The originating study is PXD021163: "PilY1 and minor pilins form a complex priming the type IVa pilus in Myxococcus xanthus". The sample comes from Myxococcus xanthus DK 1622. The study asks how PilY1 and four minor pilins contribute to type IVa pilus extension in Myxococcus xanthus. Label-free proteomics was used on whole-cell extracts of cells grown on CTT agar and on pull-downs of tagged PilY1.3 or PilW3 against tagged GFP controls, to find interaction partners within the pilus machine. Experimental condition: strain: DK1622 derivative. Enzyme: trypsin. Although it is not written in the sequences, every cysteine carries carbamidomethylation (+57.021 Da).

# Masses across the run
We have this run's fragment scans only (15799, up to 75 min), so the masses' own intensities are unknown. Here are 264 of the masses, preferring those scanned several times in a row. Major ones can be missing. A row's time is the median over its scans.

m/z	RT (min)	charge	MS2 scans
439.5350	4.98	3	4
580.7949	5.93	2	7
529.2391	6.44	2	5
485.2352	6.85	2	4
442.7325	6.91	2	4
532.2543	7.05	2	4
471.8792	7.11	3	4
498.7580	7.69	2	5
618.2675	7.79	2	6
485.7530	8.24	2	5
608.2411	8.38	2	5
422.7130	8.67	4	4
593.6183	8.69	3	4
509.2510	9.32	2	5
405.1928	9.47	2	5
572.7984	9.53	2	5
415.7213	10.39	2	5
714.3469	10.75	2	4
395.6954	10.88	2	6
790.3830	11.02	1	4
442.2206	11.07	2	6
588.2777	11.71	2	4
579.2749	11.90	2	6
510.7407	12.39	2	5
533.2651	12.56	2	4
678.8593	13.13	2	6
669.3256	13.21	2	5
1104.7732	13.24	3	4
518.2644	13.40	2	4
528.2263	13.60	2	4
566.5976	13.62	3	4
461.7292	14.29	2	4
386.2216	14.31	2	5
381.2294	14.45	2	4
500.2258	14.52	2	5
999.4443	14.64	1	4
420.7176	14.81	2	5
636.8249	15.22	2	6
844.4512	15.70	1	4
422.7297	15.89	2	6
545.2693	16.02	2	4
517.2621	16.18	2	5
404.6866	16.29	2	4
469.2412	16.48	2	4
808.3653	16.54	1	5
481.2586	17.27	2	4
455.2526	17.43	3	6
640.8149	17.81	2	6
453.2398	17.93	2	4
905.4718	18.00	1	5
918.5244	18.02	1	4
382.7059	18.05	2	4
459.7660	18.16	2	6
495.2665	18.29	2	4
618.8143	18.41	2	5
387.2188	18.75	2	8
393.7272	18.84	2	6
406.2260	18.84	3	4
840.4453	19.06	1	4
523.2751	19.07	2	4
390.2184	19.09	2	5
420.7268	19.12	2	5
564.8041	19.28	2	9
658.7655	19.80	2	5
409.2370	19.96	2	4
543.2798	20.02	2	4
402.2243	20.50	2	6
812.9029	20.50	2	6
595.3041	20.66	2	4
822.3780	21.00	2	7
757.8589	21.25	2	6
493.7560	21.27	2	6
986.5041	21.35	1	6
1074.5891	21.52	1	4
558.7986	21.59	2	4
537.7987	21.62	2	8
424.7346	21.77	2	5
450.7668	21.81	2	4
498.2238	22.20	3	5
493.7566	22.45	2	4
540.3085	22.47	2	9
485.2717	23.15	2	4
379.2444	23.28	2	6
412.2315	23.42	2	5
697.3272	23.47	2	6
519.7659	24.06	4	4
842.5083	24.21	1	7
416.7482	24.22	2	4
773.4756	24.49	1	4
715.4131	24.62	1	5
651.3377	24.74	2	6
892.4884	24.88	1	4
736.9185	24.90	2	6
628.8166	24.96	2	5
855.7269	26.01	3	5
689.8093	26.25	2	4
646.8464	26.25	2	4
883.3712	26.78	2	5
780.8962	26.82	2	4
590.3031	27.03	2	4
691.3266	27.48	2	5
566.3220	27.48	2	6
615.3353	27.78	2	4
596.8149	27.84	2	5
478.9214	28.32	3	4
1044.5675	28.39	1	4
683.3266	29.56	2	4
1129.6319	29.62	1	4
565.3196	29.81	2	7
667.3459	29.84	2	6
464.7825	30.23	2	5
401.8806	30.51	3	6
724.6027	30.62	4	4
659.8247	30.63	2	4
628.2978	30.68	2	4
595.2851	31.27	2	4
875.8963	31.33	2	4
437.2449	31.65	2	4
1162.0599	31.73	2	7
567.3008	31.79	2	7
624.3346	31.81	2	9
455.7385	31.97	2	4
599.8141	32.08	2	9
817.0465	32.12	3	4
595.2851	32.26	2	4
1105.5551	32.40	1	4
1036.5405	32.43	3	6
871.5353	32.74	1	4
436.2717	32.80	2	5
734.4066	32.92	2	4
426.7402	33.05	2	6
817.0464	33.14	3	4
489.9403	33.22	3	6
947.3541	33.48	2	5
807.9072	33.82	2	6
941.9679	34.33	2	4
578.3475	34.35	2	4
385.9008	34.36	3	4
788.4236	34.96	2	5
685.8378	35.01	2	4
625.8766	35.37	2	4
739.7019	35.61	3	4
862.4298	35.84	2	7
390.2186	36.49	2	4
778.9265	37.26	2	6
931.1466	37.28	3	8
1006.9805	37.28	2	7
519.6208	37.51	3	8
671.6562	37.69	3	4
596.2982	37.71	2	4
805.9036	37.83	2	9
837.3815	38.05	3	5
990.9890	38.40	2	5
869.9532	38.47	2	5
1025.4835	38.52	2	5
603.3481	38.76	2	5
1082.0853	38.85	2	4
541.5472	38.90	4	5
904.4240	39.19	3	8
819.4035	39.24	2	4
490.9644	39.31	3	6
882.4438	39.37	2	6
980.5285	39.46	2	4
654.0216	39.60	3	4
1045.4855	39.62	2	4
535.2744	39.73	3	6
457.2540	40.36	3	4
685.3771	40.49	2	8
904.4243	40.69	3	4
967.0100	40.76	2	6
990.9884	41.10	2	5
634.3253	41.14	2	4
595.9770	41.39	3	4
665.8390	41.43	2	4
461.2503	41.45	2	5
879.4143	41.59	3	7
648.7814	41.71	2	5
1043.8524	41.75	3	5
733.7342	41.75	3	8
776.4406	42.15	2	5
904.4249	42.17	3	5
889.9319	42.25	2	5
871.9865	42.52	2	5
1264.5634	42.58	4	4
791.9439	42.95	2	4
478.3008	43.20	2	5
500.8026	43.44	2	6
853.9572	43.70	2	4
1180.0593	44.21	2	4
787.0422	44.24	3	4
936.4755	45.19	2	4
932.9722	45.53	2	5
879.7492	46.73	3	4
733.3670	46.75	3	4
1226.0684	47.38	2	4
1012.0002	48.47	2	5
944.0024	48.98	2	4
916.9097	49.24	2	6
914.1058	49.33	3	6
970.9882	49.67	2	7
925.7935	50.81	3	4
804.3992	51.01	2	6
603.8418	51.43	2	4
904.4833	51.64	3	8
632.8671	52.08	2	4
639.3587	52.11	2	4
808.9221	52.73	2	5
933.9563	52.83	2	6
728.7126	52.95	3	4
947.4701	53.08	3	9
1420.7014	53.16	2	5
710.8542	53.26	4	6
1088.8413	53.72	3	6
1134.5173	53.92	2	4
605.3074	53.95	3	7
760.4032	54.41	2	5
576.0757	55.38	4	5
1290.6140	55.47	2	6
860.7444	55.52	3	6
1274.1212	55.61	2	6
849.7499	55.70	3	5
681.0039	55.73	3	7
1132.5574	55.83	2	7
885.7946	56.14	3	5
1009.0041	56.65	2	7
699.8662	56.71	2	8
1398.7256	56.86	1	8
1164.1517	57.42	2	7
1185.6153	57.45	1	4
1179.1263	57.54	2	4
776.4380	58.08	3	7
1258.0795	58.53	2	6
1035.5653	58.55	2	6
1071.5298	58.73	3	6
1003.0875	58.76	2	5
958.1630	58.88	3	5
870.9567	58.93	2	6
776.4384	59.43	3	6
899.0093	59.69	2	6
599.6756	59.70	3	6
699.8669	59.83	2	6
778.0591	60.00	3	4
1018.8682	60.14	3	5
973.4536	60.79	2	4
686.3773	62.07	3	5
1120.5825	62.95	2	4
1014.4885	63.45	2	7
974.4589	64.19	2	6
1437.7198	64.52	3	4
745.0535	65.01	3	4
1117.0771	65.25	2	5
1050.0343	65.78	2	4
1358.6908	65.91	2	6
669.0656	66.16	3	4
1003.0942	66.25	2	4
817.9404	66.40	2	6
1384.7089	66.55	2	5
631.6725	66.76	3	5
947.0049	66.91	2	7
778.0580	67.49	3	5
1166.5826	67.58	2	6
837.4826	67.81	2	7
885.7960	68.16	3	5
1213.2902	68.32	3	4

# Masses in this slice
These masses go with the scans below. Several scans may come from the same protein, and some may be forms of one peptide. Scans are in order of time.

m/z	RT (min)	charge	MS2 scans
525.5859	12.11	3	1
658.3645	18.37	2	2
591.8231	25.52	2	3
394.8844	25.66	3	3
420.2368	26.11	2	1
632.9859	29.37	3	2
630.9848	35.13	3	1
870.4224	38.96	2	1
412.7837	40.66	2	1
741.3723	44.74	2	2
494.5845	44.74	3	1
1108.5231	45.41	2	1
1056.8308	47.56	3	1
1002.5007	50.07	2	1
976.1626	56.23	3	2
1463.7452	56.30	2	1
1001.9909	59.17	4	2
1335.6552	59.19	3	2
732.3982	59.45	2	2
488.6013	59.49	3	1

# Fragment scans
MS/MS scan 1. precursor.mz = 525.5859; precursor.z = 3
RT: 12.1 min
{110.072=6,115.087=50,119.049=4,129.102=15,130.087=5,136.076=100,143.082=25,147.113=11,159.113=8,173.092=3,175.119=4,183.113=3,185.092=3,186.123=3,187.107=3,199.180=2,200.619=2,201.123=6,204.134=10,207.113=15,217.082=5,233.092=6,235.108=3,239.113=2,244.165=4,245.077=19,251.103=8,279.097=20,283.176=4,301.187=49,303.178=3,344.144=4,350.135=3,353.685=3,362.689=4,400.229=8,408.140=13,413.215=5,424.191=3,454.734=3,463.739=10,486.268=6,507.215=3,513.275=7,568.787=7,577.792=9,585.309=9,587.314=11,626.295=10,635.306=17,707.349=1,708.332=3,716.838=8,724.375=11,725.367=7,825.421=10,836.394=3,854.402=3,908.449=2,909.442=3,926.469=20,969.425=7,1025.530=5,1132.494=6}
Interpretation: AAYDEVTTHTGQPGK - confident, 99%
From: Phosphatidylserine decarboxylase proenzyme (psd, Q1D614)
What each peak is: 110.072 imm. H, 115.087 a2, 129.102 y1-H2O, 130.087 y1-NH3, 136.076 imm. Y, 143.082 b2, 147.113 y1, 183.113 int. VT-H2O, 186.123 y2-H2O, 187.107 y2-NH3, 201.123 int. VT, 204.134 y2, 207.113 int. AY-CO, 217.082 int. DE-CO, 235.108 int. AY, 239.113 int. TH, 245.077 int. DE, 251.103 int. YD-CO, 279.097 int. YD, 283.176 y3-H2O, 301.187 y3, 344.144 int. DEV, 350.135 int. AYD, 353.685 y7-H2O 2+, 362.689 y7 2+, 408.140 int. YDE, 413.215 y8 2+, 424.191 int. HTGQ, 454.734 y9-H2O 2+, 463.739 y9 2+, 486.268 y5, 513.275 y10 2+, 568.787 y11-H2O 2+, 577.792 y11 2+, 587.314 y6, 626.295 y12-H2O 2+, 635.306 y12 2+, 707.349 y7-NH3, 708.332 y13-NH3 2+, 716.838 y13 2+, 724.375 y7, 825.421 y8, 909.442 y9-NH3, 926.469 y9, 1025.530 y10

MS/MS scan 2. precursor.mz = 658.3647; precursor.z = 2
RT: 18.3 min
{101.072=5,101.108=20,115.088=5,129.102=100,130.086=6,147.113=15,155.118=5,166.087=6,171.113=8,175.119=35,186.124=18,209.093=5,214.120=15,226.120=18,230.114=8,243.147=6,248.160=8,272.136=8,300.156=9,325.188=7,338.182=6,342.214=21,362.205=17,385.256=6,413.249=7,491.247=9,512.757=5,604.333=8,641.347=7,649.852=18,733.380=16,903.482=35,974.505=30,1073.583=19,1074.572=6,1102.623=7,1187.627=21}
Interpretation: KNVAGIEIENTK - confident, 99%
From: Right handed beta helix domain-containing protein (MXAN_7112, Q1CWJ8)
What each peak is: 101.108 a1, 129.102 y1-H2O, 130.086 y1-NH3, 147.113 y1, 171.113 int. VA, 186.124 int. NV-CO, 214.120 int. NV, 226.120 b2-NH3, 243.147 b2, 248.160 y2, 300.156 int. GIE, 325.188 b3-NH3, 342.214 b3, 362.205 y3, 385.256 a4, 413.249 b4, 491.247 y4, 604.333 y5, 649.852 prec-NH3 2+, 733.380 y6, 903.482 y8, 974.505 y9, 1073.583 y10, 1187.627 y11

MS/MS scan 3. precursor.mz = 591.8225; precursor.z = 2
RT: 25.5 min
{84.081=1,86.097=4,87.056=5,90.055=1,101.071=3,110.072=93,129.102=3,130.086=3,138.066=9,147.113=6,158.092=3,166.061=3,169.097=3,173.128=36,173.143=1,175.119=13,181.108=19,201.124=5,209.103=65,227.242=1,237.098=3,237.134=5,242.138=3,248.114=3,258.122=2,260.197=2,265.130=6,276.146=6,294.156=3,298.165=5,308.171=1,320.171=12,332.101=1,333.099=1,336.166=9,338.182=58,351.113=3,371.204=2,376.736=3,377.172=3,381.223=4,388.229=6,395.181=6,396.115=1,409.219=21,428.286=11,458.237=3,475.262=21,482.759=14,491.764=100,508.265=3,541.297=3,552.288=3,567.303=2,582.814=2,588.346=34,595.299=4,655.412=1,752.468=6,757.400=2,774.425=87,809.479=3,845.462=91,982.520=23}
Interpretation: TVHAWLSGGVR - confident, 99%
From: Outer membrane protein beta-barrel domain-containing protein (MXAN_7317, Q1CVZ3)
What each peak is: 86.097 imm. L/I, 110.072 imm. H, 158.092 y1-NH3, 173.128 a2, 175.119 y1, 181.108 int. HA-CO, 201.124 b2, 209.103 int. HA, 237.134 int. VH, 258.122 int. AW, 308.171 int. VHA, 320.171 b3-H2O, 338.182 b3, 371.204 y4-NH3, 381.223 a4, 388.229 y4, 395.181 int. HAW, 409.219 b4, 458.237 y5-NH3, 475.262 y5, 482.759 y9-H2O 2+, 491.764 y9 2+, 508.265 int. HAWL, 541.297 y10 2+, 567.303 a5, 582.814 prec-H2O 2+, 588.346 y6, 595.299 b5, 757.400 y7-NH3, 774.425 y7, 845.462 y8, 982.520 y9

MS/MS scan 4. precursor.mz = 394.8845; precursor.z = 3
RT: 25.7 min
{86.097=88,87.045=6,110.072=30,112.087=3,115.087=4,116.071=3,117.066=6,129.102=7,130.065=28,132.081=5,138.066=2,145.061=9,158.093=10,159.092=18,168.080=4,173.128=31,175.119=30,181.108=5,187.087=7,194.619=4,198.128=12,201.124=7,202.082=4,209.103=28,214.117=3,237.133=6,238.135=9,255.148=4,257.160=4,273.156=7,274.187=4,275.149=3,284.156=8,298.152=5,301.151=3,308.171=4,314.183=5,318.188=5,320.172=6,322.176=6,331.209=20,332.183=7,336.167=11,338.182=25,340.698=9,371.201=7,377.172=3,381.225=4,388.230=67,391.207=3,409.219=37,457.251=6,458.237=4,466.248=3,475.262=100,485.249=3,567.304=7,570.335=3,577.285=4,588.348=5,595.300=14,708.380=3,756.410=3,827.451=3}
The same neutral mass as scan 3, at another charge and at about the same time. Recurring here: scan 3's b2, b3, b4, b5, y1, y4, y5 and y6.
Interpretation: TVHAWLSGGVR - confident, 99%
From: Outer membrane protein beta-barrel domain-containing protein (MXAN_7317, Q1CVZ3)
What each peak is: 86.097 imm. L/I, 110.072 imm. H, 112.087 imm. R-NH3, 117.066 int. SG-CO, 145.061 int. SG, 158.093 y1-NH3, 159.092 imm. W, 173.128 a2, 175.119 y1, 181.108 int. HA-CO, 194.619 y4 2+, 201.124 b2, 202.082 int. SGG, 209.103 int. HA, 214.117 int. GGV, 237.133 int. VH, 238.135 y5 2+, 257.160 y2-NH3, 274.187 y2, 298.152 b5 2+, 301.151 int. SGGV, 308.171 int. VHA, 314.183 y3-NH3, 320.172 b3-H2O, 331.209 y3, 338.182 b3, 371.201 y4-NH3, 381.225 a4, 388.230 y4, 391.207 b4-H2O, 409.219 b4, 457.251 y5-H2O, 458.237 y5-NH3, 475.262 y5, 567.304 a5, 570.335 y6-H2O, 577.285 b5-H2O, 588.348 y6, 595.300 b5, 708.380 b6, 756.410 y7-H2O, 827.451 y8-H2O

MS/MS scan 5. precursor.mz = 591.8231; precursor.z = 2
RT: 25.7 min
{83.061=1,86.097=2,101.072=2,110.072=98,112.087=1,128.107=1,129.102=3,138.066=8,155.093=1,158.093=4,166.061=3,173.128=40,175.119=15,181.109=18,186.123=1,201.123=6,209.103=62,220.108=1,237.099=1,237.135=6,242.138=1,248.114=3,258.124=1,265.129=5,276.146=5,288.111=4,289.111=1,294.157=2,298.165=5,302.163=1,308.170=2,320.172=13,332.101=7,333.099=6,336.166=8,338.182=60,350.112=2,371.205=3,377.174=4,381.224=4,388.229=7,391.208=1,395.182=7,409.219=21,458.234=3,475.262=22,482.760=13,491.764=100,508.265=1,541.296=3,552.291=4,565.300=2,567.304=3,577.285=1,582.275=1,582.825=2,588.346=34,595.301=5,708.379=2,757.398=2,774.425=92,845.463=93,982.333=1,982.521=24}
Same neutral mass as scan 4, at another charge and at about the same time. The peaks in common include that scan's b3, b4, b5, b6, y1, y4, y5 and y6.
Interpretation: TVHAWLSGGVR - confident, 99%
From: Outer membrane protein beta-barrel domain-containing protein (MXAN_7317, Q1CVZ3)
What each peak is: 86.097 imm. L/I, 110.072 imm. H, 112.087 imm. R-NH3, 158.093 y1-NH3, 173.128 a2, 175.119 y1, 181.109 int. HA-CO, 201.123 b2, 209.103 int. HA, 237.135 int. VH, 258.124 int. AW, 308.170 int. VHA, 320.172 b3-H2O, 338.182 b3, 371.205 y4-NH3, 381.224 a4, 388.229 y4, 391.208 b4-H2O, 395.182 int. HAW, 409.219 b4, 458.234 y5-NH3, 475.262 y5, 482.760 y9-H2O 2+, 491.764 y9 2+, 508.265 int. HAWL, 541.296 y10 2+, 567.304 a5, 577.285 b5-H2O, 588.346 y6, 595.301 b5, 708.379 b6, 757.398 y7-NH3, 774.425 y7, 845.463 y8, 982.521 y9

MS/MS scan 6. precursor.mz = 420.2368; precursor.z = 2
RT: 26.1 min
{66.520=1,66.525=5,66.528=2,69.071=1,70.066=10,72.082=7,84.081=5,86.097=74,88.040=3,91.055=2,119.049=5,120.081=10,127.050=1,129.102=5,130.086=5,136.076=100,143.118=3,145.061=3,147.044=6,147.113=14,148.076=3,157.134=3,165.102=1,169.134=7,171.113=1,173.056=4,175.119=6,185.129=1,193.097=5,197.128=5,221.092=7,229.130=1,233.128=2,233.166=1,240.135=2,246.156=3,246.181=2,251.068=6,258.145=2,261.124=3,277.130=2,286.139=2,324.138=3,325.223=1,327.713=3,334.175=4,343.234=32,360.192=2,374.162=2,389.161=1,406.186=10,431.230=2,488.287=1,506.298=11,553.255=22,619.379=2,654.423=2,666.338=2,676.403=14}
Interpretation: YGIYPVK - confident, 99%
From: Right handed beta helix domain-containing protein (MXAN_7112, Q1CWJ8)
What each peak is: 70.066 imm. P, 72.082 imm. V, 84.081 imm. K-NH3, 86.097 imm. L/I, 129.102 y1-H2O, 130.086 y1-NH3, 136.076 imm. Y, 143.118 int. GI-CO, 147.113 y1, 169.134 int. PV-CO, 171.113 int. GI, 193.097 a2, 197.128 int. PV, 221.092 b2, 233.128 int. YP-CO, 246.181 y2, 261.124 int. YP, 325.223 y3-H2O, 334.175 b3, 343.234 y3, 360.192 int. YPV, 431.230 int. GIYP, 488.287 y4-H2O, 506.298 y4, 619.379 y5, 676.403 y6
Another precursor seems to contribute: DGLFCAR/2 at m/z 419.70, with 173.056 b2, 175.119 y1, 246.156 y2, 286.139 b3, 406.186 y3, 553.255 y4, 666.338 y5

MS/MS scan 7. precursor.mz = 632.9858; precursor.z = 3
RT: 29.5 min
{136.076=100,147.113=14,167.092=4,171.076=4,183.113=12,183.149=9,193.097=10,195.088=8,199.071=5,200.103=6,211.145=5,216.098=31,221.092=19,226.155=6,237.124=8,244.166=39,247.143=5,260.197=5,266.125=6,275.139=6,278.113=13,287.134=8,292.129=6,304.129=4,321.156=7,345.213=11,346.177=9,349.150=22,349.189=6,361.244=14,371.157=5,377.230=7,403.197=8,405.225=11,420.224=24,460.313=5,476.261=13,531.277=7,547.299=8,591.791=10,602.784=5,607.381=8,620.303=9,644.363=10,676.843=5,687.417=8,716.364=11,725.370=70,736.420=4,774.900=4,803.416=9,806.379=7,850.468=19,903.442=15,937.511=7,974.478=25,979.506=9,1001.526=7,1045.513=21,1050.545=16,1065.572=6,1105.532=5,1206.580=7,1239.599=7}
Interpretation: AGYGVPLGHAAGSDLGETPK - confident, 99%
From: Outer membrane protein beta-barrel domain-containing protein (MXAN_7317, Q1CVZ3)
What each peak is: 136.076 imm. Y, 147.113 y1, 167.092 int. GH-CO, 183.149 int. PL-CO, 193.097 int. GY-CO, 195.088 int. GH, 200.103 int. AAG, 211.145 int. PL, 221.092 int. GY, 226.155 y2-H2O, 244.166 y2, 266.125 int. GHA, 278.113 int. GYG, 292.129 b3, 321.156 a4, 345.213 y3, 349.150 b4, 405.225 int. PLGH, 476.261 int. PLGHA, 531.277 y5, 547.299 int. PLGHAA, 591.791 y12 2+, 620.303 y13 2+, 644.363 y6, 676.843 y14 2+, 716.364 y15-H2O 2+, 725.370 y15 2+, 774.900 y16 2+, 803.416 y17 2+, 903.442 y9, 974.478 y10, 1045.513 y11, 1239.599 y13
Another precursor seems to contribute: TNAENEFVTIK/2 at m/z 633.32, with 216.098 b2, 260.197 y2, 287.134 b3, 361.244 y3, 460.313 y4, 607.381 y5, 736.420 y6, 850.468 y7, 979.506 y8, 1050.545 y9

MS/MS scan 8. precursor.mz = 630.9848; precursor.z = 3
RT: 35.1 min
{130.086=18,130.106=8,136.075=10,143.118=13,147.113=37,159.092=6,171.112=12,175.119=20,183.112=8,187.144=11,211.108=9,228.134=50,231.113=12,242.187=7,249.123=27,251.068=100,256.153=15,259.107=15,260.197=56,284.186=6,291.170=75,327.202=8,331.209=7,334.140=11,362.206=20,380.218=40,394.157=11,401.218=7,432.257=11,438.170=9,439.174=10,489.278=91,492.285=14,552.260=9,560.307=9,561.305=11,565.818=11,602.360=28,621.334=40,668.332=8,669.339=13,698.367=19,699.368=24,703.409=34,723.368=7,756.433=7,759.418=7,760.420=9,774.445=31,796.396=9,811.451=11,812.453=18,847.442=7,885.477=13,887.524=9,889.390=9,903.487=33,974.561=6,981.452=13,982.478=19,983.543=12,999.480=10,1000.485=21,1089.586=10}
Interpretation: LNVSSSEDGVEATIGTGVR - confident, 99%
From: Outer membrane protein beta-barrel domain-containing protein (MXAN_7317, Q1CVZ3)
What each peak is: 175.119 y1, 211.108 b2-NH3, 228.134 b2, 327.202 b3, 331.209 y3, 432.257 y4, 489.278 y5, 602.360 y6, 703.409 y7, 756.433 y8-H2O, 774.445 y8, 885.477 y9-H2O, 889.390 b9, 903.487 y9

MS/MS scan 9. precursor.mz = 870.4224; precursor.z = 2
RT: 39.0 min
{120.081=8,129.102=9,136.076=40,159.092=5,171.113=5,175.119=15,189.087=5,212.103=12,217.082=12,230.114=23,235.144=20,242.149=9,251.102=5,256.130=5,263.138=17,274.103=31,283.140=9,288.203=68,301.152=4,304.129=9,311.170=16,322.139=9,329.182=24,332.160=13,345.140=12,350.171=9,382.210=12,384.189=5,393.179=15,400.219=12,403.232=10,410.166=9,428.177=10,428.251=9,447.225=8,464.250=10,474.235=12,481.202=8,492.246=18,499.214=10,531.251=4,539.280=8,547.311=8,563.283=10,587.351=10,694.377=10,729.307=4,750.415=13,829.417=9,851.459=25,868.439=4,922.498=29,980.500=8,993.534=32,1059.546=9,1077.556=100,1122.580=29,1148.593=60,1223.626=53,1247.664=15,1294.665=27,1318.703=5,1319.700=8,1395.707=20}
Interpretation: SEGATATEAATYAIDIR - confident, 99%
From: Lipoprotein (MXAN_0026, Q1DGB4)
What each peak is: 136.076 imm. Y, 175.119 y1, 189.087 a2, 212.103 int. GAT-H2O, 217.082 b2, 230.114 int. GAT, 274.103 b3, 288.203 y2, 301.152 int. GATA, 345.140 b4, 403.232 y3, 428.177 b5-H2O, 499.214 b6-H2O, 587.351 y5, 729.307 b8-H2O, 750.415 y6, 851.459 y7, 922.498 y8, 993.534 y9, 1122.580 y10, 1223.626 y11, 1294.665 y12, 1395.707 y13
Another precursor seems to contribute: VYSAAVAPGTQFTGELK/2 at m/z 869.95, with 263.138 b2, 350.171 b3, 492.246 b5, 547.311 y5, 694.377 y6, 980.500 y9, 1077.556 y10, 1148.593 y11, 1247.664 y12, 1318.703 y13

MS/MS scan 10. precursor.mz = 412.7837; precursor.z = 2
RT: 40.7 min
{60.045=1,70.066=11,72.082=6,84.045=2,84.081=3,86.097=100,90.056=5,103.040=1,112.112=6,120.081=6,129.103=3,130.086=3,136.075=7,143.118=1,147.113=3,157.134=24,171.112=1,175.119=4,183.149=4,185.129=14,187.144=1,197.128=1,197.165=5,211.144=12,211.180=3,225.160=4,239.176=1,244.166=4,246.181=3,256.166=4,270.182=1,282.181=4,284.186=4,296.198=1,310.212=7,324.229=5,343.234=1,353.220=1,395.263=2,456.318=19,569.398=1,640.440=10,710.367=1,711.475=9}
Interpretation: LAALPLVK - confident, 99%
From: Uncharacterized protein (MXAN_2719, Q1D8T7)
What each peak is: 70.066 imm. P, 72.082 imm. V, 84.081 imm. K-NH3, 86.097 imm. L/I, 129.103 y1-H2O, 130.086 y1-NH3, 147.113 y1, 157.134 a2, 183.149 int. LP-CO, 185.129 b2, 211.144 int. LP, 246.181 y2, 256.166 b3, 282.181 int. ALP, 310.212 int. PLV, 324.229 int. LPL, 353.220 int. AALP, 395.263 int. ALPL, 456.318 y4, 569.398 y5, 640.440 y6, 711.475 y7

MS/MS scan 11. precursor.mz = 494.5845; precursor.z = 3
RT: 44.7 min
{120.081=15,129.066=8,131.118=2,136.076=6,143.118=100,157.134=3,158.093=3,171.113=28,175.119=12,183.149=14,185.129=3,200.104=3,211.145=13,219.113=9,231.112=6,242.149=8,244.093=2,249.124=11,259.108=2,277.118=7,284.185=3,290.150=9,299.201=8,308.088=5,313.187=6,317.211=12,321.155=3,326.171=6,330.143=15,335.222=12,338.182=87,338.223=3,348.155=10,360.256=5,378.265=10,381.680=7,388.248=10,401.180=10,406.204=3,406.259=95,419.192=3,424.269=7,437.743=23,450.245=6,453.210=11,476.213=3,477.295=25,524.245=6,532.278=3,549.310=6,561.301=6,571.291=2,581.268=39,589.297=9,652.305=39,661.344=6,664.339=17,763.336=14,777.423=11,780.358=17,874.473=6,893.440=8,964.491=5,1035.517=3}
Interpretation: GIEFAALQAGADYR - confident, 99%
From: Outer membrane protein beta-barrel domain-containing protein (MXAN_7317, Q1CVZ3)
What each peak is: 120.081 imm. F, 129.066 int. AG, 136.076 imm. Y, 143.118 a2, 157.134 int. AL-CO, 158.093 y1-NH3, 171.113 b2, 175.119 y1, 185.129 int. AL, 200.104 int. QA, 219.113 int. FA, 242.149 int. LQ, 244.093 int. GAD, 249.124 int. EF-CO, 259.108 int. EF-H2O, 277.118 int. EF, 290.150 int. FAA, 313.187 int. ALQ, 321.155 y2-NH3, 330.143 int. EFA-H2O, 338.182 y2, 348.155 int. EFA, 381.680 y7-H2O 2+, 419.192 int. EFAA, 453.210 y3, 524.245 y4, 561.301 a6, 571.291 b6-H2O, 581.268 y5, 589.297 b6, 652.305 y6, 763.336 y7-NH3, 780.358 y7, 893.440 y8, 964.491 y9, 1035.517 y10

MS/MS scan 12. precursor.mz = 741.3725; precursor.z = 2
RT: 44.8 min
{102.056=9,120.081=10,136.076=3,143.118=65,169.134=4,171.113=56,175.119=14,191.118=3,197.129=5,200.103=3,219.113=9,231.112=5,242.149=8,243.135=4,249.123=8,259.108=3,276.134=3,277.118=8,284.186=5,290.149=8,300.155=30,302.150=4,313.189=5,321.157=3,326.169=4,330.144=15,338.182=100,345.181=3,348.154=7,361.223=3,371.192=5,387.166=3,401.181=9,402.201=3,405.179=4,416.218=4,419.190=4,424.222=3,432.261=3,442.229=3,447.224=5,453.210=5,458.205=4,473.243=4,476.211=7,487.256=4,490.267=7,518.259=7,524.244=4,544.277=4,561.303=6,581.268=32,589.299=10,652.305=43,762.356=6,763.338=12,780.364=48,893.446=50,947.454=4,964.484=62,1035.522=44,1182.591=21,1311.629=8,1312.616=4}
The same neutral mass as scan 11, at another charge and at about the same time. The peaks in common include scan 11's y3, y4, y5, y6, y7, y8, y9 and y10.
Interpretation: GIEFAALQAGADYR - confident, 99%
From: Outer membrane protein beta-barrel domain-containing protein (MXAN_7317, Q1CVZ3)
What each peak is: 102.056 imm. E, 120.081 imm. F, 136.076 imm. Y, 143.118 a2, 171.113 b2, 175.119 y1, 191.118 int. FA-CO, 200.103 int. QA, 219.113 int. FA, 242.149 int. LQ, 243.135 int. IE, 249.123 int. EF-CO, 259.108 int. EF-H2O, 277.118 int. EF, 290.149 int. FAA, 300.155 b3, 313.189 int. ALQ, 321.157 y2-NH3, 330.144 int. EFA-H2O, 338.182 y2, 348.154 int. EFA, 419.190 int. EFAA, 447.224 b4, 453.210 y3, 490.267 a5, 518.259 b5, 524.244 y4, 561.303 a6, 581.268 y5, 589.299 b6, 652.305 y6, 762.356 y7-H2O, 763.338 y7-NH3, 780.364 y7, 893.446 y8, 947.454 y9-NH3, 964.484 y9, 1035.522 y10, 1182.591 y11, 1311.629 y12

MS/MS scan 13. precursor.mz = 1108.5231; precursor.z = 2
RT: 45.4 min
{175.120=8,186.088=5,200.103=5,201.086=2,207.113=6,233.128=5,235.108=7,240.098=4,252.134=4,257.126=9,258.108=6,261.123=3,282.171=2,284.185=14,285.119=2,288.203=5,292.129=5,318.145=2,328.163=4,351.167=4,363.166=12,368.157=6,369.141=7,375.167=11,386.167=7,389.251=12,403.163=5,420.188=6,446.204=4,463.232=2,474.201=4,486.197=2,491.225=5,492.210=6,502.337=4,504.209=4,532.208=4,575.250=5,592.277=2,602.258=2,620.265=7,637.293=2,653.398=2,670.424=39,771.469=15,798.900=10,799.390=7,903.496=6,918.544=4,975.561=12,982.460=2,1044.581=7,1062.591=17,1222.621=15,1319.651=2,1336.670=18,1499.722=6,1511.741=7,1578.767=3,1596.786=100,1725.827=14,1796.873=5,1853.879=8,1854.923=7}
Interpretation: YAQGAEPYNCSGFTPALTIR - confident, 99%
From: Right handed beta helix domain-containing protein (MXAN_7112, Q1CWJ8)
What each peak is: 175.120 y1, 186.088 int. QG, 200.103 int. AQ, 201.086 int. AE, 207.113 a2, 233.128 int. PY-CO, 235.108 b2, 240.098 int. GAE-H2O, 257.126 int. AQG, 258.108 int. GAE, 261.123 int. PY, 288.203 y2, 292.129 int. SGF, 328.163 int. AQGA, 363.166 b3, 375.167 int. PYN, 386.167 int. QGAE, 389.251 y3, 403.163 b4-NH3, 420.188 b4, 463.232 a5, 474.201 b5-NH3, 491.225 b5, 502.337 y4, 504.209 int. EPYN, 602.258 b6-H2O, 620.265 b6, 653.398 y6-NH3, 670.424 y6, 771.469 y7, 798.900 y14 2+, 918.544 y8, 975.561 y9, 982.460 y18-H2O 2+, 1044.581 y10-H2O, 1062.591 y10, 1222.621 y11, 1319.651 y12-NH3, 1336.670 y12, 1499.722 y13, 1578.767 y14-H2O, 1596.786 y14, 1725.827 y15, 1796.873 y16, 1853.879 y17

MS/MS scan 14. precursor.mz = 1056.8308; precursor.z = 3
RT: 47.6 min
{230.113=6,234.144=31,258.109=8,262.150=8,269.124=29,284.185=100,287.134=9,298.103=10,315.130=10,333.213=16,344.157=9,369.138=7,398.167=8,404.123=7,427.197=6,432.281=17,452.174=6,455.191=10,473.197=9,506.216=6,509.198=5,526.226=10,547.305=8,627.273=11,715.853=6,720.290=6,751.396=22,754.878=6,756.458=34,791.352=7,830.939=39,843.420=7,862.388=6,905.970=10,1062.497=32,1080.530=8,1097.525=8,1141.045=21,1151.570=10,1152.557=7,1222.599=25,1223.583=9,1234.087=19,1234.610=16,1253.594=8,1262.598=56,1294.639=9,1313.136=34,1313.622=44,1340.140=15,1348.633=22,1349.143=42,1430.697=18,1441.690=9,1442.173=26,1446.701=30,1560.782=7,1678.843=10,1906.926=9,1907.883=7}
Interpretation: GTQGEATGGESSTVLDFTHAAANTNGFDVVSK - confident, 99%
From: Right handed beta helix domain-containing protein (MXAN_7112, Q1CWJ8)
What each peak is: 230.113 int. TQ, 234.144 y2, 258.109 int. GEA, 269.124 b3-H2O, 287.134 b3, 315.130 int. QGE, 333.213 y3, 344.157 b4, 432.281 y4, 455.191 b5-H2O, 473.197 b5, 526.226 b6-H2O, 547.305 y5, 627.273 b7-H2O, 715.853 y14 2+, 751.396 y7, 1080.530 y10, 1141.045 y22 2+, 1151.570 y11, 1222.599 y12, 1234.087 y24 2+, 1253.594 y25-H2O 2+, 1262.598 y25 2+, 1340.140 y27-NH3 2+, 1348.633 y27 2+, 1349.143 y27 2+ iso1, 1430.697 y14, 1906.926 y18

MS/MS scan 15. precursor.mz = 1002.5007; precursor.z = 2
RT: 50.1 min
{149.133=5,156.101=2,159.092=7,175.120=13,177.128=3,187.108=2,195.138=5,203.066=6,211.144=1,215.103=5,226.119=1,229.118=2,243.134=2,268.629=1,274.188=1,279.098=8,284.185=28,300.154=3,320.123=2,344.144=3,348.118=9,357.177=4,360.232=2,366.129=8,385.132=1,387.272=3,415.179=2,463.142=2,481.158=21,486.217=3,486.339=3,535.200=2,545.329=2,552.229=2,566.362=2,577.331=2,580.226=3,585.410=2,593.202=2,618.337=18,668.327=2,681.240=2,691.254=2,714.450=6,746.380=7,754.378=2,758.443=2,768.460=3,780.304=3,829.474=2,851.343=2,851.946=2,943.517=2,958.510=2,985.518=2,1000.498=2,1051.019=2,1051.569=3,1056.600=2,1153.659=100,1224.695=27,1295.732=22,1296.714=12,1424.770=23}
Interpretation: DSYDVEAAPLNDEVVLVR - confident, 99%
From: Lipoprotein (MXAN_0026, Q1DGB4)
What each peak is: 175.120 y1, 187.108 int. DV-CO, 203.066 b2, 211.144 int. PL, 215.103 int. DV, 229.118 int. VE, 274.188 y2, 279.098 int. YD, 300.154 int. VEA, 344.144 int. DVE, 348.118 b3-H2O, 366.129 b3, 387.272 y3, 415.179 int. DVEA, 463.142 b4-H2O, 481.158 b4, 486.339 y4, 552.229 a5, 577.331 y10 2+, 580.226 b5, 585.410 y5, 668.327 int. PLNDEV, 691.254 b6-H2O, 714.450 y6, 780.304 b7, 829.474 y7, 851.343 b8, 943.517 y8, 1056.600 y9, 1153.659 y10, 1224.695 y11, 1295.732 y12, 1424.770 y13

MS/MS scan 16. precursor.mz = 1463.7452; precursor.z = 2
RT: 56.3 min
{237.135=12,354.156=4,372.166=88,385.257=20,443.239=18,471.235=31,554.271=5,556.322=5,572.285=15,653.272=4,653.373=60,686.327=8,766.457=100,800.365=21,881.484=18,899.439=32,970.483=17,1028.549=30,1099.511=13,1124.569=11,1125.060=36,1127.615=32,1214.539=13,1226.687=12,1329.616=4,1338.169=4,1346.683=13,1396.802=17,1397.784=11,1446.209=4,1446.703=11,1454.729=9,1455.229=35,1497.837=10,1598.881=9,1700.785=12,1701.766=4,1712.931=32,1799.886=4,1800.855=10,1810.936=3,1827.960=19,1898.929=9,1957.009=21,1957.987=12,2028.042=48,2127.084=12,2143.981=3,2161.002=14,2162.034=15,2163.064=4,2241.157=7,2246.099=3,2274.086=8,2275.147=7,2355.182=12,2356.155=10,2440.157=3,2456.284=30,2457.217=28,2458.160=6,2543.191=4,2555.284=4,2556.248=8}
Interpretation: YAHVTNNVAEDNTTGLVVFDLPGNPIR - probable, 90%
From: Right handed beta helix domain-containing protein (MXAN_7112, Q1CWJ8)
What each peak is: 237.135 int. HV, 354.156 b3-H2O, 372.166 b3, 385.257 y3, 443.239 a4, 471.235 b4, 554.271 b5-H2O, 556.322 y5, 572.285 b5, 653.373 y6, 686.327 b6, 766.457 y7, 800.365 b7, 881.484 y8, 899.439 b8, 970.483 b9, 1028.549 y9, 1099.511 b10, 1127.615 y10, 1214.539 b11, 1226.687 y11, 1338.169 y25-NH3 2+, 1346.683 y25 2+, 1396.802 y13, 1454.729 prec-H2O 2+, 1455.229 prec-NH3 2+, 1497.837 y14, 1598.881 y15, 1700.785 b16, 1712.931 y16, 1799.886 b17, 1810.936 y17-NH3, 1827.960 y17, 1898.929 b18, 1957.009 y18, 2028.042 y19, 2127.084 y20, 2143.981 b20-NH3, 2161.002 b20, 2241.157 y21, 2246.099 a21, 2274.086 b21, 2355.182 y22, 2456.284 y23, 2555.284 y24

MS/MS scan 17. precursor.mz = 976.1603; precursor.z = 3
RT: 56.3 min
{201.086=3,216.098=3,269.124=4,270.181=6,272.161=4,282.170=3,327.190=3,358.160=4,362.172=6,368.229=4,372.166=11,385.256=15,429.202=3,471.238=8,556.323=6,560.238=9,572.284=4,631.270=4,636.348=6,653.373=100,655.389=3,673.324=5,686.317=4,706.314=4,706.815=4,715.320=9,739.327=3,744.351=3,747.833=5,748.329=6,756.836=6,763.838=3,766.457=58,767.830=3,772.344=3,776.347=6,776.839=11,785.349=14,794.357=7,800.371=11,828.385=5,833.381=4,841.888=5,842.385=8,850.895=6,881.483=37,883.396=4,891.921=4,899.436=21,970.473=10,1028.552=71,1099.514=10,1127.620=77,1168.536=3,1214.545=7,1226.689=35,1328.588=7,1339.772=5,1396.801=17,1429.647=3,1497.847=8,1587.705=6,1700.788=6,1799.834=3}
The same neutral mass as scan 16, in a different charge state and at about the same time. Shared peaks include scan 16's y6, y7, y8, y9, y10, y11, y13 and y14.
Interpretation: YAHVTNNVAEDNTTGLVVFDLPGNPIR - confident, 99%
From: Right handed beta helix domain-containing protein (MXAN_7112, Q1CWJ8)
What each peak is: 201.086 int. AE, 216.098 int. TN, 269.124 int. PGN, 270.181 int. GLV, 272.161 int. TGL, 327.190 y6 2+, 362.172 int. VFD, 368.229 y3-NH3, 372.166 b3, 385.256 y3, 471.238 b4, 556.323 y5, 572.284 b5, 636.348 y6-NH3, 653.373 y6, 706.314 b13-H2O 2+, 706.815 b13-H2O 2+ iso1, 715.320 b13 2+, 756.836 b14-H2O 2+, 766.457 y7, 785.349 b15-H2O 2+, 794.357 b15 2+, 800.371 b7, 841.888 b16-H2O 2+, 842.385 b16-NH3 2+, 850.895 b16 2+, 881.483 y8, 891.921 b17-NH3 2+, 899.436 b8, 970.473 b9, 1028.552 y9, 1099.514 b10, 1127.620 y10, 1214.545 b11, 1226.689 y11, 1328.588 b12, 1339.772 y12, 1396.801 y13, 1429.647 b13, 1497.847 y14, 1587.705 b15, 1700.788 b16

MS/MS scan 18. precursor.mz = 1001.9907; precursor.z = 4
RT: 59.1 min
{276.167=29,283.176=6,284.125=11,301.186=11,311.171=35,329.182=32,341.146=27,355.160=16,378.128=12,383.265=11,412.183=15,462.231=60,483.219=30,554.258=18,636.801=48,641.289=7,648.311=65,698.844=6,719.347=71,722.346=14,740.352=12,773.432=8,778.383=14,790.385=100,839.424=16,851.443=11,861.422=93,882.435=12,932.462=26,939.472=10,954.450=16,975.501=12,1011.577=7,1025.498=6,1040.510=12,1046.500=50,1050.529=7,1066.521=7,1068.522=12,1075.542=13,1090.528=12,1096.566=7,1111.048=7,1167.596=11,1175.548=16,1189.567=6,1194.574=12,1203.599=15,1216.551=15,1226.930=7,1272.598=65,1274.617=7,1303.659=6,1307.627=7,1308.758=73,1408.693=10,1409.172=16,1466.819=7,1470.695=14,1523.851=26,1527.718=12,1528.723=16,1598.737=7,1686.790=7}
Interpretation: NTLPEGAQASVVDFDLQAVGGHLSAGPTPENAAAAWGETR - probable, 90%
From: Right handed beta helix domain-containing protein (MXAN_7112, Q1CWJ8)
What each peak is: 276.167 y2, 284.125 int. PEG, 301.186 a3, 311.171 b3-H2O, 329.182 b3, 341.146 int. PEN, 355.160 int. PEGA, 378.128 int. DFD, 412.183 int. PENA, 462.231 y4, 483.219 int. PEGAQ, 554.258 int. PEGAQA, 636.801 y12 2+, 648.311 y5, 719.347 y6, 790.385 y7, 861.422 y8, 882.435 b9, 932.462 y9, 1025.498 y21 2+, 1046.500 y10, 1050.529 b11-H2O, 1066.521 y22-NH3 2+, 1167.596 b12, 1175.548 y11, 1272.598 y12, 1470.695 y14, 1527.718 y15, 1528.723 b31-NH3 2+

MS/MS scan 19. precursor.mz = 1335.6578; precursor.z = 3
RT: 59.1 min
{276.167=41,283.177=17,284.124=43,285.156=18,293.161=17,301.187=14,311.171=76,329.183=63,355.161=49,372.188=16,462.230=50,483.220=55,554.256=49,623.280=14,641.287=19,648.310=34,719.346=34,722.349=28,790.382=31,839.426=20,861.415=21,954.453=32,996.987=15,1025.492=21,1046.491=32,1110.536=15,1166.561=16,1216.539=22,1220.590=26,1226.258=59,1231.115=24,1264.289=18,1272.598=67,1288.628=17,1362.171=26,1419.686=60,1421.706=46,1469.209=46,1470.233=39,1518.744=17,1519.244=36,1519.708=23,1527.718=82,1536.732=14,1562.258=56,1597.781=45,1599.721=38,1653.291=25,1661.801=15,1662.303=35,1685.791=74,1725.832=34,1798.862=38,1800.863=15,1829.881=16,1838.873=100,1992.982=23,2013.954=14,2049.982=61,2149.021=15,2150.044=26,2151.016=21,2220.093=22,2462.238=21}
The same neutral mass as scan 18, at another charge and at about the same time. Shared peaks include that scan's y5, y6, y7, y8, y10, y12, y15 and y21 2+.
Interpretation: NTLPEGAQASVVDFDLQAVGGHLSAGPTPENAAAAWGETR - probable, 90%
From: Right handed beta helix domain-containing protein (MXAN_7112, Q1CWJ8)
What each peak is: 276.167 y2, 284.124 int. PEG, 285.156 int. AVGG, 301.187 a3, 311.171 b3-H2O, 329.183 b3, 355.161 int. PEGA, 462.230 y4, 483.220 int. PEGAQ, 554.256 int. PEGAQA, 648.310 y5, 719.346 y6, 790.382 y7, 861.415 y8, 996.987 y20 2+, 1025.492 y21 2+, 1046.491 y10, 1110.536 y23 2+, 1226.258 y37 3+, 1231.115 y25 2+, 1272.598 y12, 1288.628 y26 2+, 1362.171 y27 2+, 1419.686 y28 2+, 1469.209 y29 2+, 1518.744 y30 2+, 1519.244 y30 2+ iso1, 1527.718 y15, 1562.258 y31 2+, 1597.781 y32 2+, 1653.291 y33-NH3 2+, 1661.801 y33 2+, 1662.303 y33 2+ iso1, 1685.791 y17, 1725.832 y35 2+, 1798.862 y18, 1800.863 b37 2+, 1829.881 y37-H2O 2+, 1838.873 y37 2+, 2049.982 y21, 2149.021 y22, 2220.093 y23

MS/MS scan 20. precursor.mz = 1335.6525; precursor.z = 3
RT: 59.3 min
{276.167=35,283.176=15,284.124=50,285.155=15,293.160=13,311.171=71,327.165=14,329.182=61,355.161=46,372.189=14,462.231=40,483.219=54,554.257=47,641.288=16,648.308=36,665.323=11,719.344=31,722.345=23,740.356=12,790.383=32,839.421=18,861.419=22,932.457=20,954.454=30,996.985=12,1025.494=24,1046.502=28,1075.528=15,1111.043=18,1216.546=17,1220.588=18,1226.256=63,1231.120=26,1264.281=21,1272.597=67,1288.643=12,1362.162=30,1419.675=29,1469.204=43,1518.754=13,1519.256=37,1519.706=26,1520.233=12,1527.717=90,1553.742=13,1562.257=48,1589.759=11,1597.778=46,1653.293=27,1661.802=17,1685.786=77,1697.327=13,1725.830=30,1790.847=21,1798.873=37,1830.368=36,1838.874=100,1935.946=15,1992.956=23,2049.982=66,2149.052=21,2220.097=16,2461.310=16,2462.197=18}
The same neutral mass as scan 18, in a different charge state and at about the same time. Recurring here: scan 18's y6, y7, y8, y9, y10, y12, y15 and y21 2+.
Interpretation: NTLPEGAQASVVDFDLQAVGGHLSAGPTPENAAAAWGETR - confident, 99%
From: Right handed beta helix domain-containing protein (MXAN_7112, Q1CWJ8)
What each peak is: 276.167 y2, 284.124 int. PEG, 285.155 int. AVGG, 311.171 b3-H2O, 327.165 int. AGPT, 329.182 b3, 355.161 int. PEGA, 462.231 y4, 483.219 int. PEGAQ, 554.257 int. PEGAQA, 648.308 y5, 665.323 b7-H2O, 719.344 y6, 790.383 y7, 861.419 y8, 932.457 y9, 996.985 y20 2+, 1025.494 y21 2+, 1046.502 y10, 1226.256 y37 3+, 1231.120 y25 2+, 1272.597 y12, 1288.643 y26 2+, 1362.162 y27 2+, 1419.675 y28 2+, 1469.204 y29 2+, 1518.754 y30 2+, 1519.256 y30 2+ iso1, 1527.717 y15, 1553.742 y31-NH3 2+, 1562.257 y31 2+, 1597.778 y32 2+, 1653.293 y33-NH3 2+, 1661.802 y33 2+, 1685.786 y17, 1697.327 y34 2+, 1725.830 y35 2+, 1798.873 y18, 1830.368 y37-NH3 2+, 1838.874 y37 2+, 1935.946 y19, 1992.956 y20, 2049.982 y21, 2149.052 y22, 2220.097 y23

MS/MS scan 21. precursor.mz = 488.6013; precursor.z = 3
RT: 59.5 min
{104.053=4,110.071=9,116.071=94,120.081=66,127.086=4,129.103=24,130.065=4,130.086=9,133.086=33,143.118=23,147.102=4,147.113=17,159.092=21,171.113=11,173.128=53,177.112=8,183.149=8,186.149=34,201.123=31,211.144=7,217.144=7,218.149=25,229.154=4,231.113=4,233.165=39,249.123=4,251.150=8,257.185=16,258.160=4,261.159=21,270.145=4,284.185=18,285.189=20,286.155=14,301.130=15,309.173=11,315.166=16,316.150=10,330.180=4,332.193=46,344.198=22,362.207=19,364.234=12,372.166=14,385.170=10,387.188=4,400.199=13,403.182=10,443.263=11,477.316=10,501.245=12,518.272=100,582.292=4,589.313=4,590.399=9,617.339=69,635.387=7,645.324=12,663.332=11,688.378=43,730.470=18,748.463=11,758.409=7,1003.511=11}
Interpretation: LFTVSDLAVWNAK - confident, 99%
From: Right handed beta helix domain-containing protein (MXAN_7112, Q1CWJ8)
What each peak is: 120.081 imm. F, 129.103 y1-H2O, 130.086 y1-NH3, 143.118 int. AV-CO, 147.113 y1, 159.092 imm. W, 171.113 int. AV, 201.123 y2-NH3, 218.149 y2, 231.113 int. FT-H2O, 233.165 a2, 249.123 int. FT, 258.160 int. VW-CO, 261.159 b2, 286.155 int. VW, 301.130 int. WN, 309.173 y5 2+, 315.166 y3-NH3, 316.150 int. SDL, 332.193 y3, 344.198 b3-H2O, 362.207 b3, 372.166 int. WNA, 387.188 int. SDLA, 400.199 int. VWN, 403.182 int. TVSD, 443.263 b4-H2O, 501.245 y4-NH3, 518.272 y4, 617.339 y5, 645.324 b6-H2O, 663.332 b6, 688.378 y6, 758.409 b7-H2O, 1003.511 y9

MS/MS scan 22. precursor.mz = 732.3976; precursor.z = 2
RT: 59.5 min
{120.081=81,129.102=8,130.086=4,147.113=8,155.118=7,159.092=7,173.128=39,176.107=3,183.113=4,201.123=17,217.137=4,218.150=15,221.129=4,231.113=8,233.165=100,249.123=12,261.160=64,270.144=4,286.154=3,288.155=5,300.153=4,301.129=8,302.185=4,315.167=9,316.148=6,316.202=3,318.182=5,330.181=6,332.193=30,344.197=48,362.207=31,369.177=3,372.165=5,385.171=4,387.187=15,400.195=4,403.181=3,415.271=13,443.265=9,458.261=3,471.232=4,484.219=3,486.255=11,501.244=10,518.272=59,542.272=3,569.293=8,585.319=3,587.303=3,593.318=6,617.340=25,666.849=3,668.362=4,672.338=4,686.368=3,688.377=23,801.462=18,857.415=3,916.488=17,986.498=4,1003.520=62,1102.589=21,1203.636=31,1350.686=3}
The same neutral mass as scan 21, at another charge and at about the same time. Shared peaks include scan 21's b3, y1, y2, y3, y4, y5, y6 and y9.
Interpretation: LFTVSDLAVWNAK - confident, 99%
From: Right handed beta helix domain-containing protein (MXAN_7112, Q1CWJ8)
What each peak is: 120.081 imm. F, 129.102 y1-H2O, 130.086 y1-NH3, 147.113 y1, 159.092 imm. W, 201.123 y2-NH3, 218.150 y2, 221.129 int. FT-CO, 231.113 int. FT-H2O, 233.165 a2, 249.123 int. FT, 261.160 b2, 270.144 int. TVS-H2O, 286.154 int. VW, 288.155 int. TVS, 300.153 int. DLA, 301.129 int. WN, 315.167 y3-NH3, 316.148 int. SDL, 332.193 y3, 344.197 b3-H2O, 362.207 b3, 372.165 int. WNA, 387.187 int. SDLA, 400.195 int. VWN, 403.181 int. TVSD, 443.265 b4-H2O, 471.232 int. AVWN, 501.244 y4-NH3, 518.272 y4, 593.318 y11-H2O 2+, 617.340 y5, 666.849 y12-H2O 2+, 688.377 y6, 801.462 y7, 916.488 y8, 986.498 y9-NH3, 1003.520 y9, 1102.589 y10, 1203.636 y11

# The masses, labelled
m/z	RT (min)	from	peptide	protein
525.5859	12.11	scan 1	AAYDEVTTHTGQPGK	psd
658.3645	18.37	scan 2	KNVAGIEIENTK	Right handed beta helix domain-containing protein (Q1CWJ8)
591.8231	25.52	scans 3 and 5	TVHAWLSGGVR	Outer membrane protein beta-barrel domain-containing protein (Q1CVZ3)
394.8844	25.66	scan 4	TVHAWLSGGVR	Outer membrane protein beta-barrel domain-containing protein (Q1CVZ3)
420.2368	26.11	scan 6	YGIYPVK	Right handed beta helix domain-containing protein (Q1CWJ8)
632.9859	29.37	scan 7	AGYGVPLGHAAGSDLGETPK	Outer membrane protein beta-barrel domain-containing protein (Q1CVZ3)
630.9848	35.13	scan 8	LNVSSSEDGVEATIGTGVR	Outer membrane protein beta-barrel domain-containing protein (Q1CVZ3)
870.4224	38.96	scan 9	SEGATATEAATYAIDIR	Lipoprotein (Q1DGB4)
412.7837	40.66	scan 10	LAALPLVK	Uncharacterized protein (Q1D8T7)
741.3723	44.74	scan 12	GIEFAALQAGADYR	Outer membrane protein beta-barrel domain-containing protein (Q1CVZ3)
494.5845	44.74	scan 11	GIEFAALQAGADYR	Outer membrane protein beta-barrel domain-containing protein (Q1CVZ3)
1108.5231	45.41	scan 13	YAQGAEPYNCSGFTPALTIR	Right handed beta helix domain-containing protein (Q1CWJ8)
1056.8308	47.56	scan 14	GTQGEATGGESSTVLDFTHAAANTNGFDVVSK	Right handed beta helix domain-containing protein (Q1CWJ8)
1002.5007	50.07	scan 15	DSYDVEAAPLNDEVVLVR	Lipoprotein (Q1DGB4)
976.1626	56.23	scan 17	YAHVTNNVAEDNTTGLVVFDLPGNPIR	Right handed beta helix domain-containing protein (Q1CWJ8)
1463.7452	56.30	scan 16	YAHVTNNVAEDNTTGLVVFDLPGNPIR	Right handed beta helix domain-containing protein (Q1CWJ8)
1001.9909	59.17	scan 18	NTLPEGAQASVVDFDLQAVGGHLSAGPTPENAAAAWGETR	Right handed beta helix domain-containing protein (Q1CWJ8)
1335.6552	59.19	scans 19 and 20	NTLPEGAQASVVDFDLQAVGGHLSAGPTPENAAAAWGETR	Right handed beta helix domain-containing protein (Q1CWJ8)
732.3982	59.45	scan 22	LFTVSDLAVWNAK	Right handed beta helix domain-containing protein (Q1CWJ8)
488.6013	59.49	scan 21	LFTVSDLAVWNAK	Right handed beta helix domain-containing protein (Q1CWJ8)

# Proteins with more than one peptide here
- Scans 2, 6, 13, 14, 16, 17, 18, 19, 20, 21 and 22: 7 peptides of Right handed beta helix domain-containing protein (MXAN_7112, Q1CWJ8). These scans cover residues 150-194, 226-232, 268-306, 469-508 and 510-529 of its 529 residues.
- Scans 3, 4, 5, 7, 8, 11 and 12: 4 peptides of Outer membrane protein beta-barrel domain-containing protein (MXAN_7317, Q1CVZ3). These scans cover residues 42-61, 143-175 and 223-233 of its 238 residues.
- Scans 9 and 15: 2 peptides of Lipoprotein (MXAN_0026, Q1DGB4). These scans cover residues 87-104 and 114-130 of its 139 residues.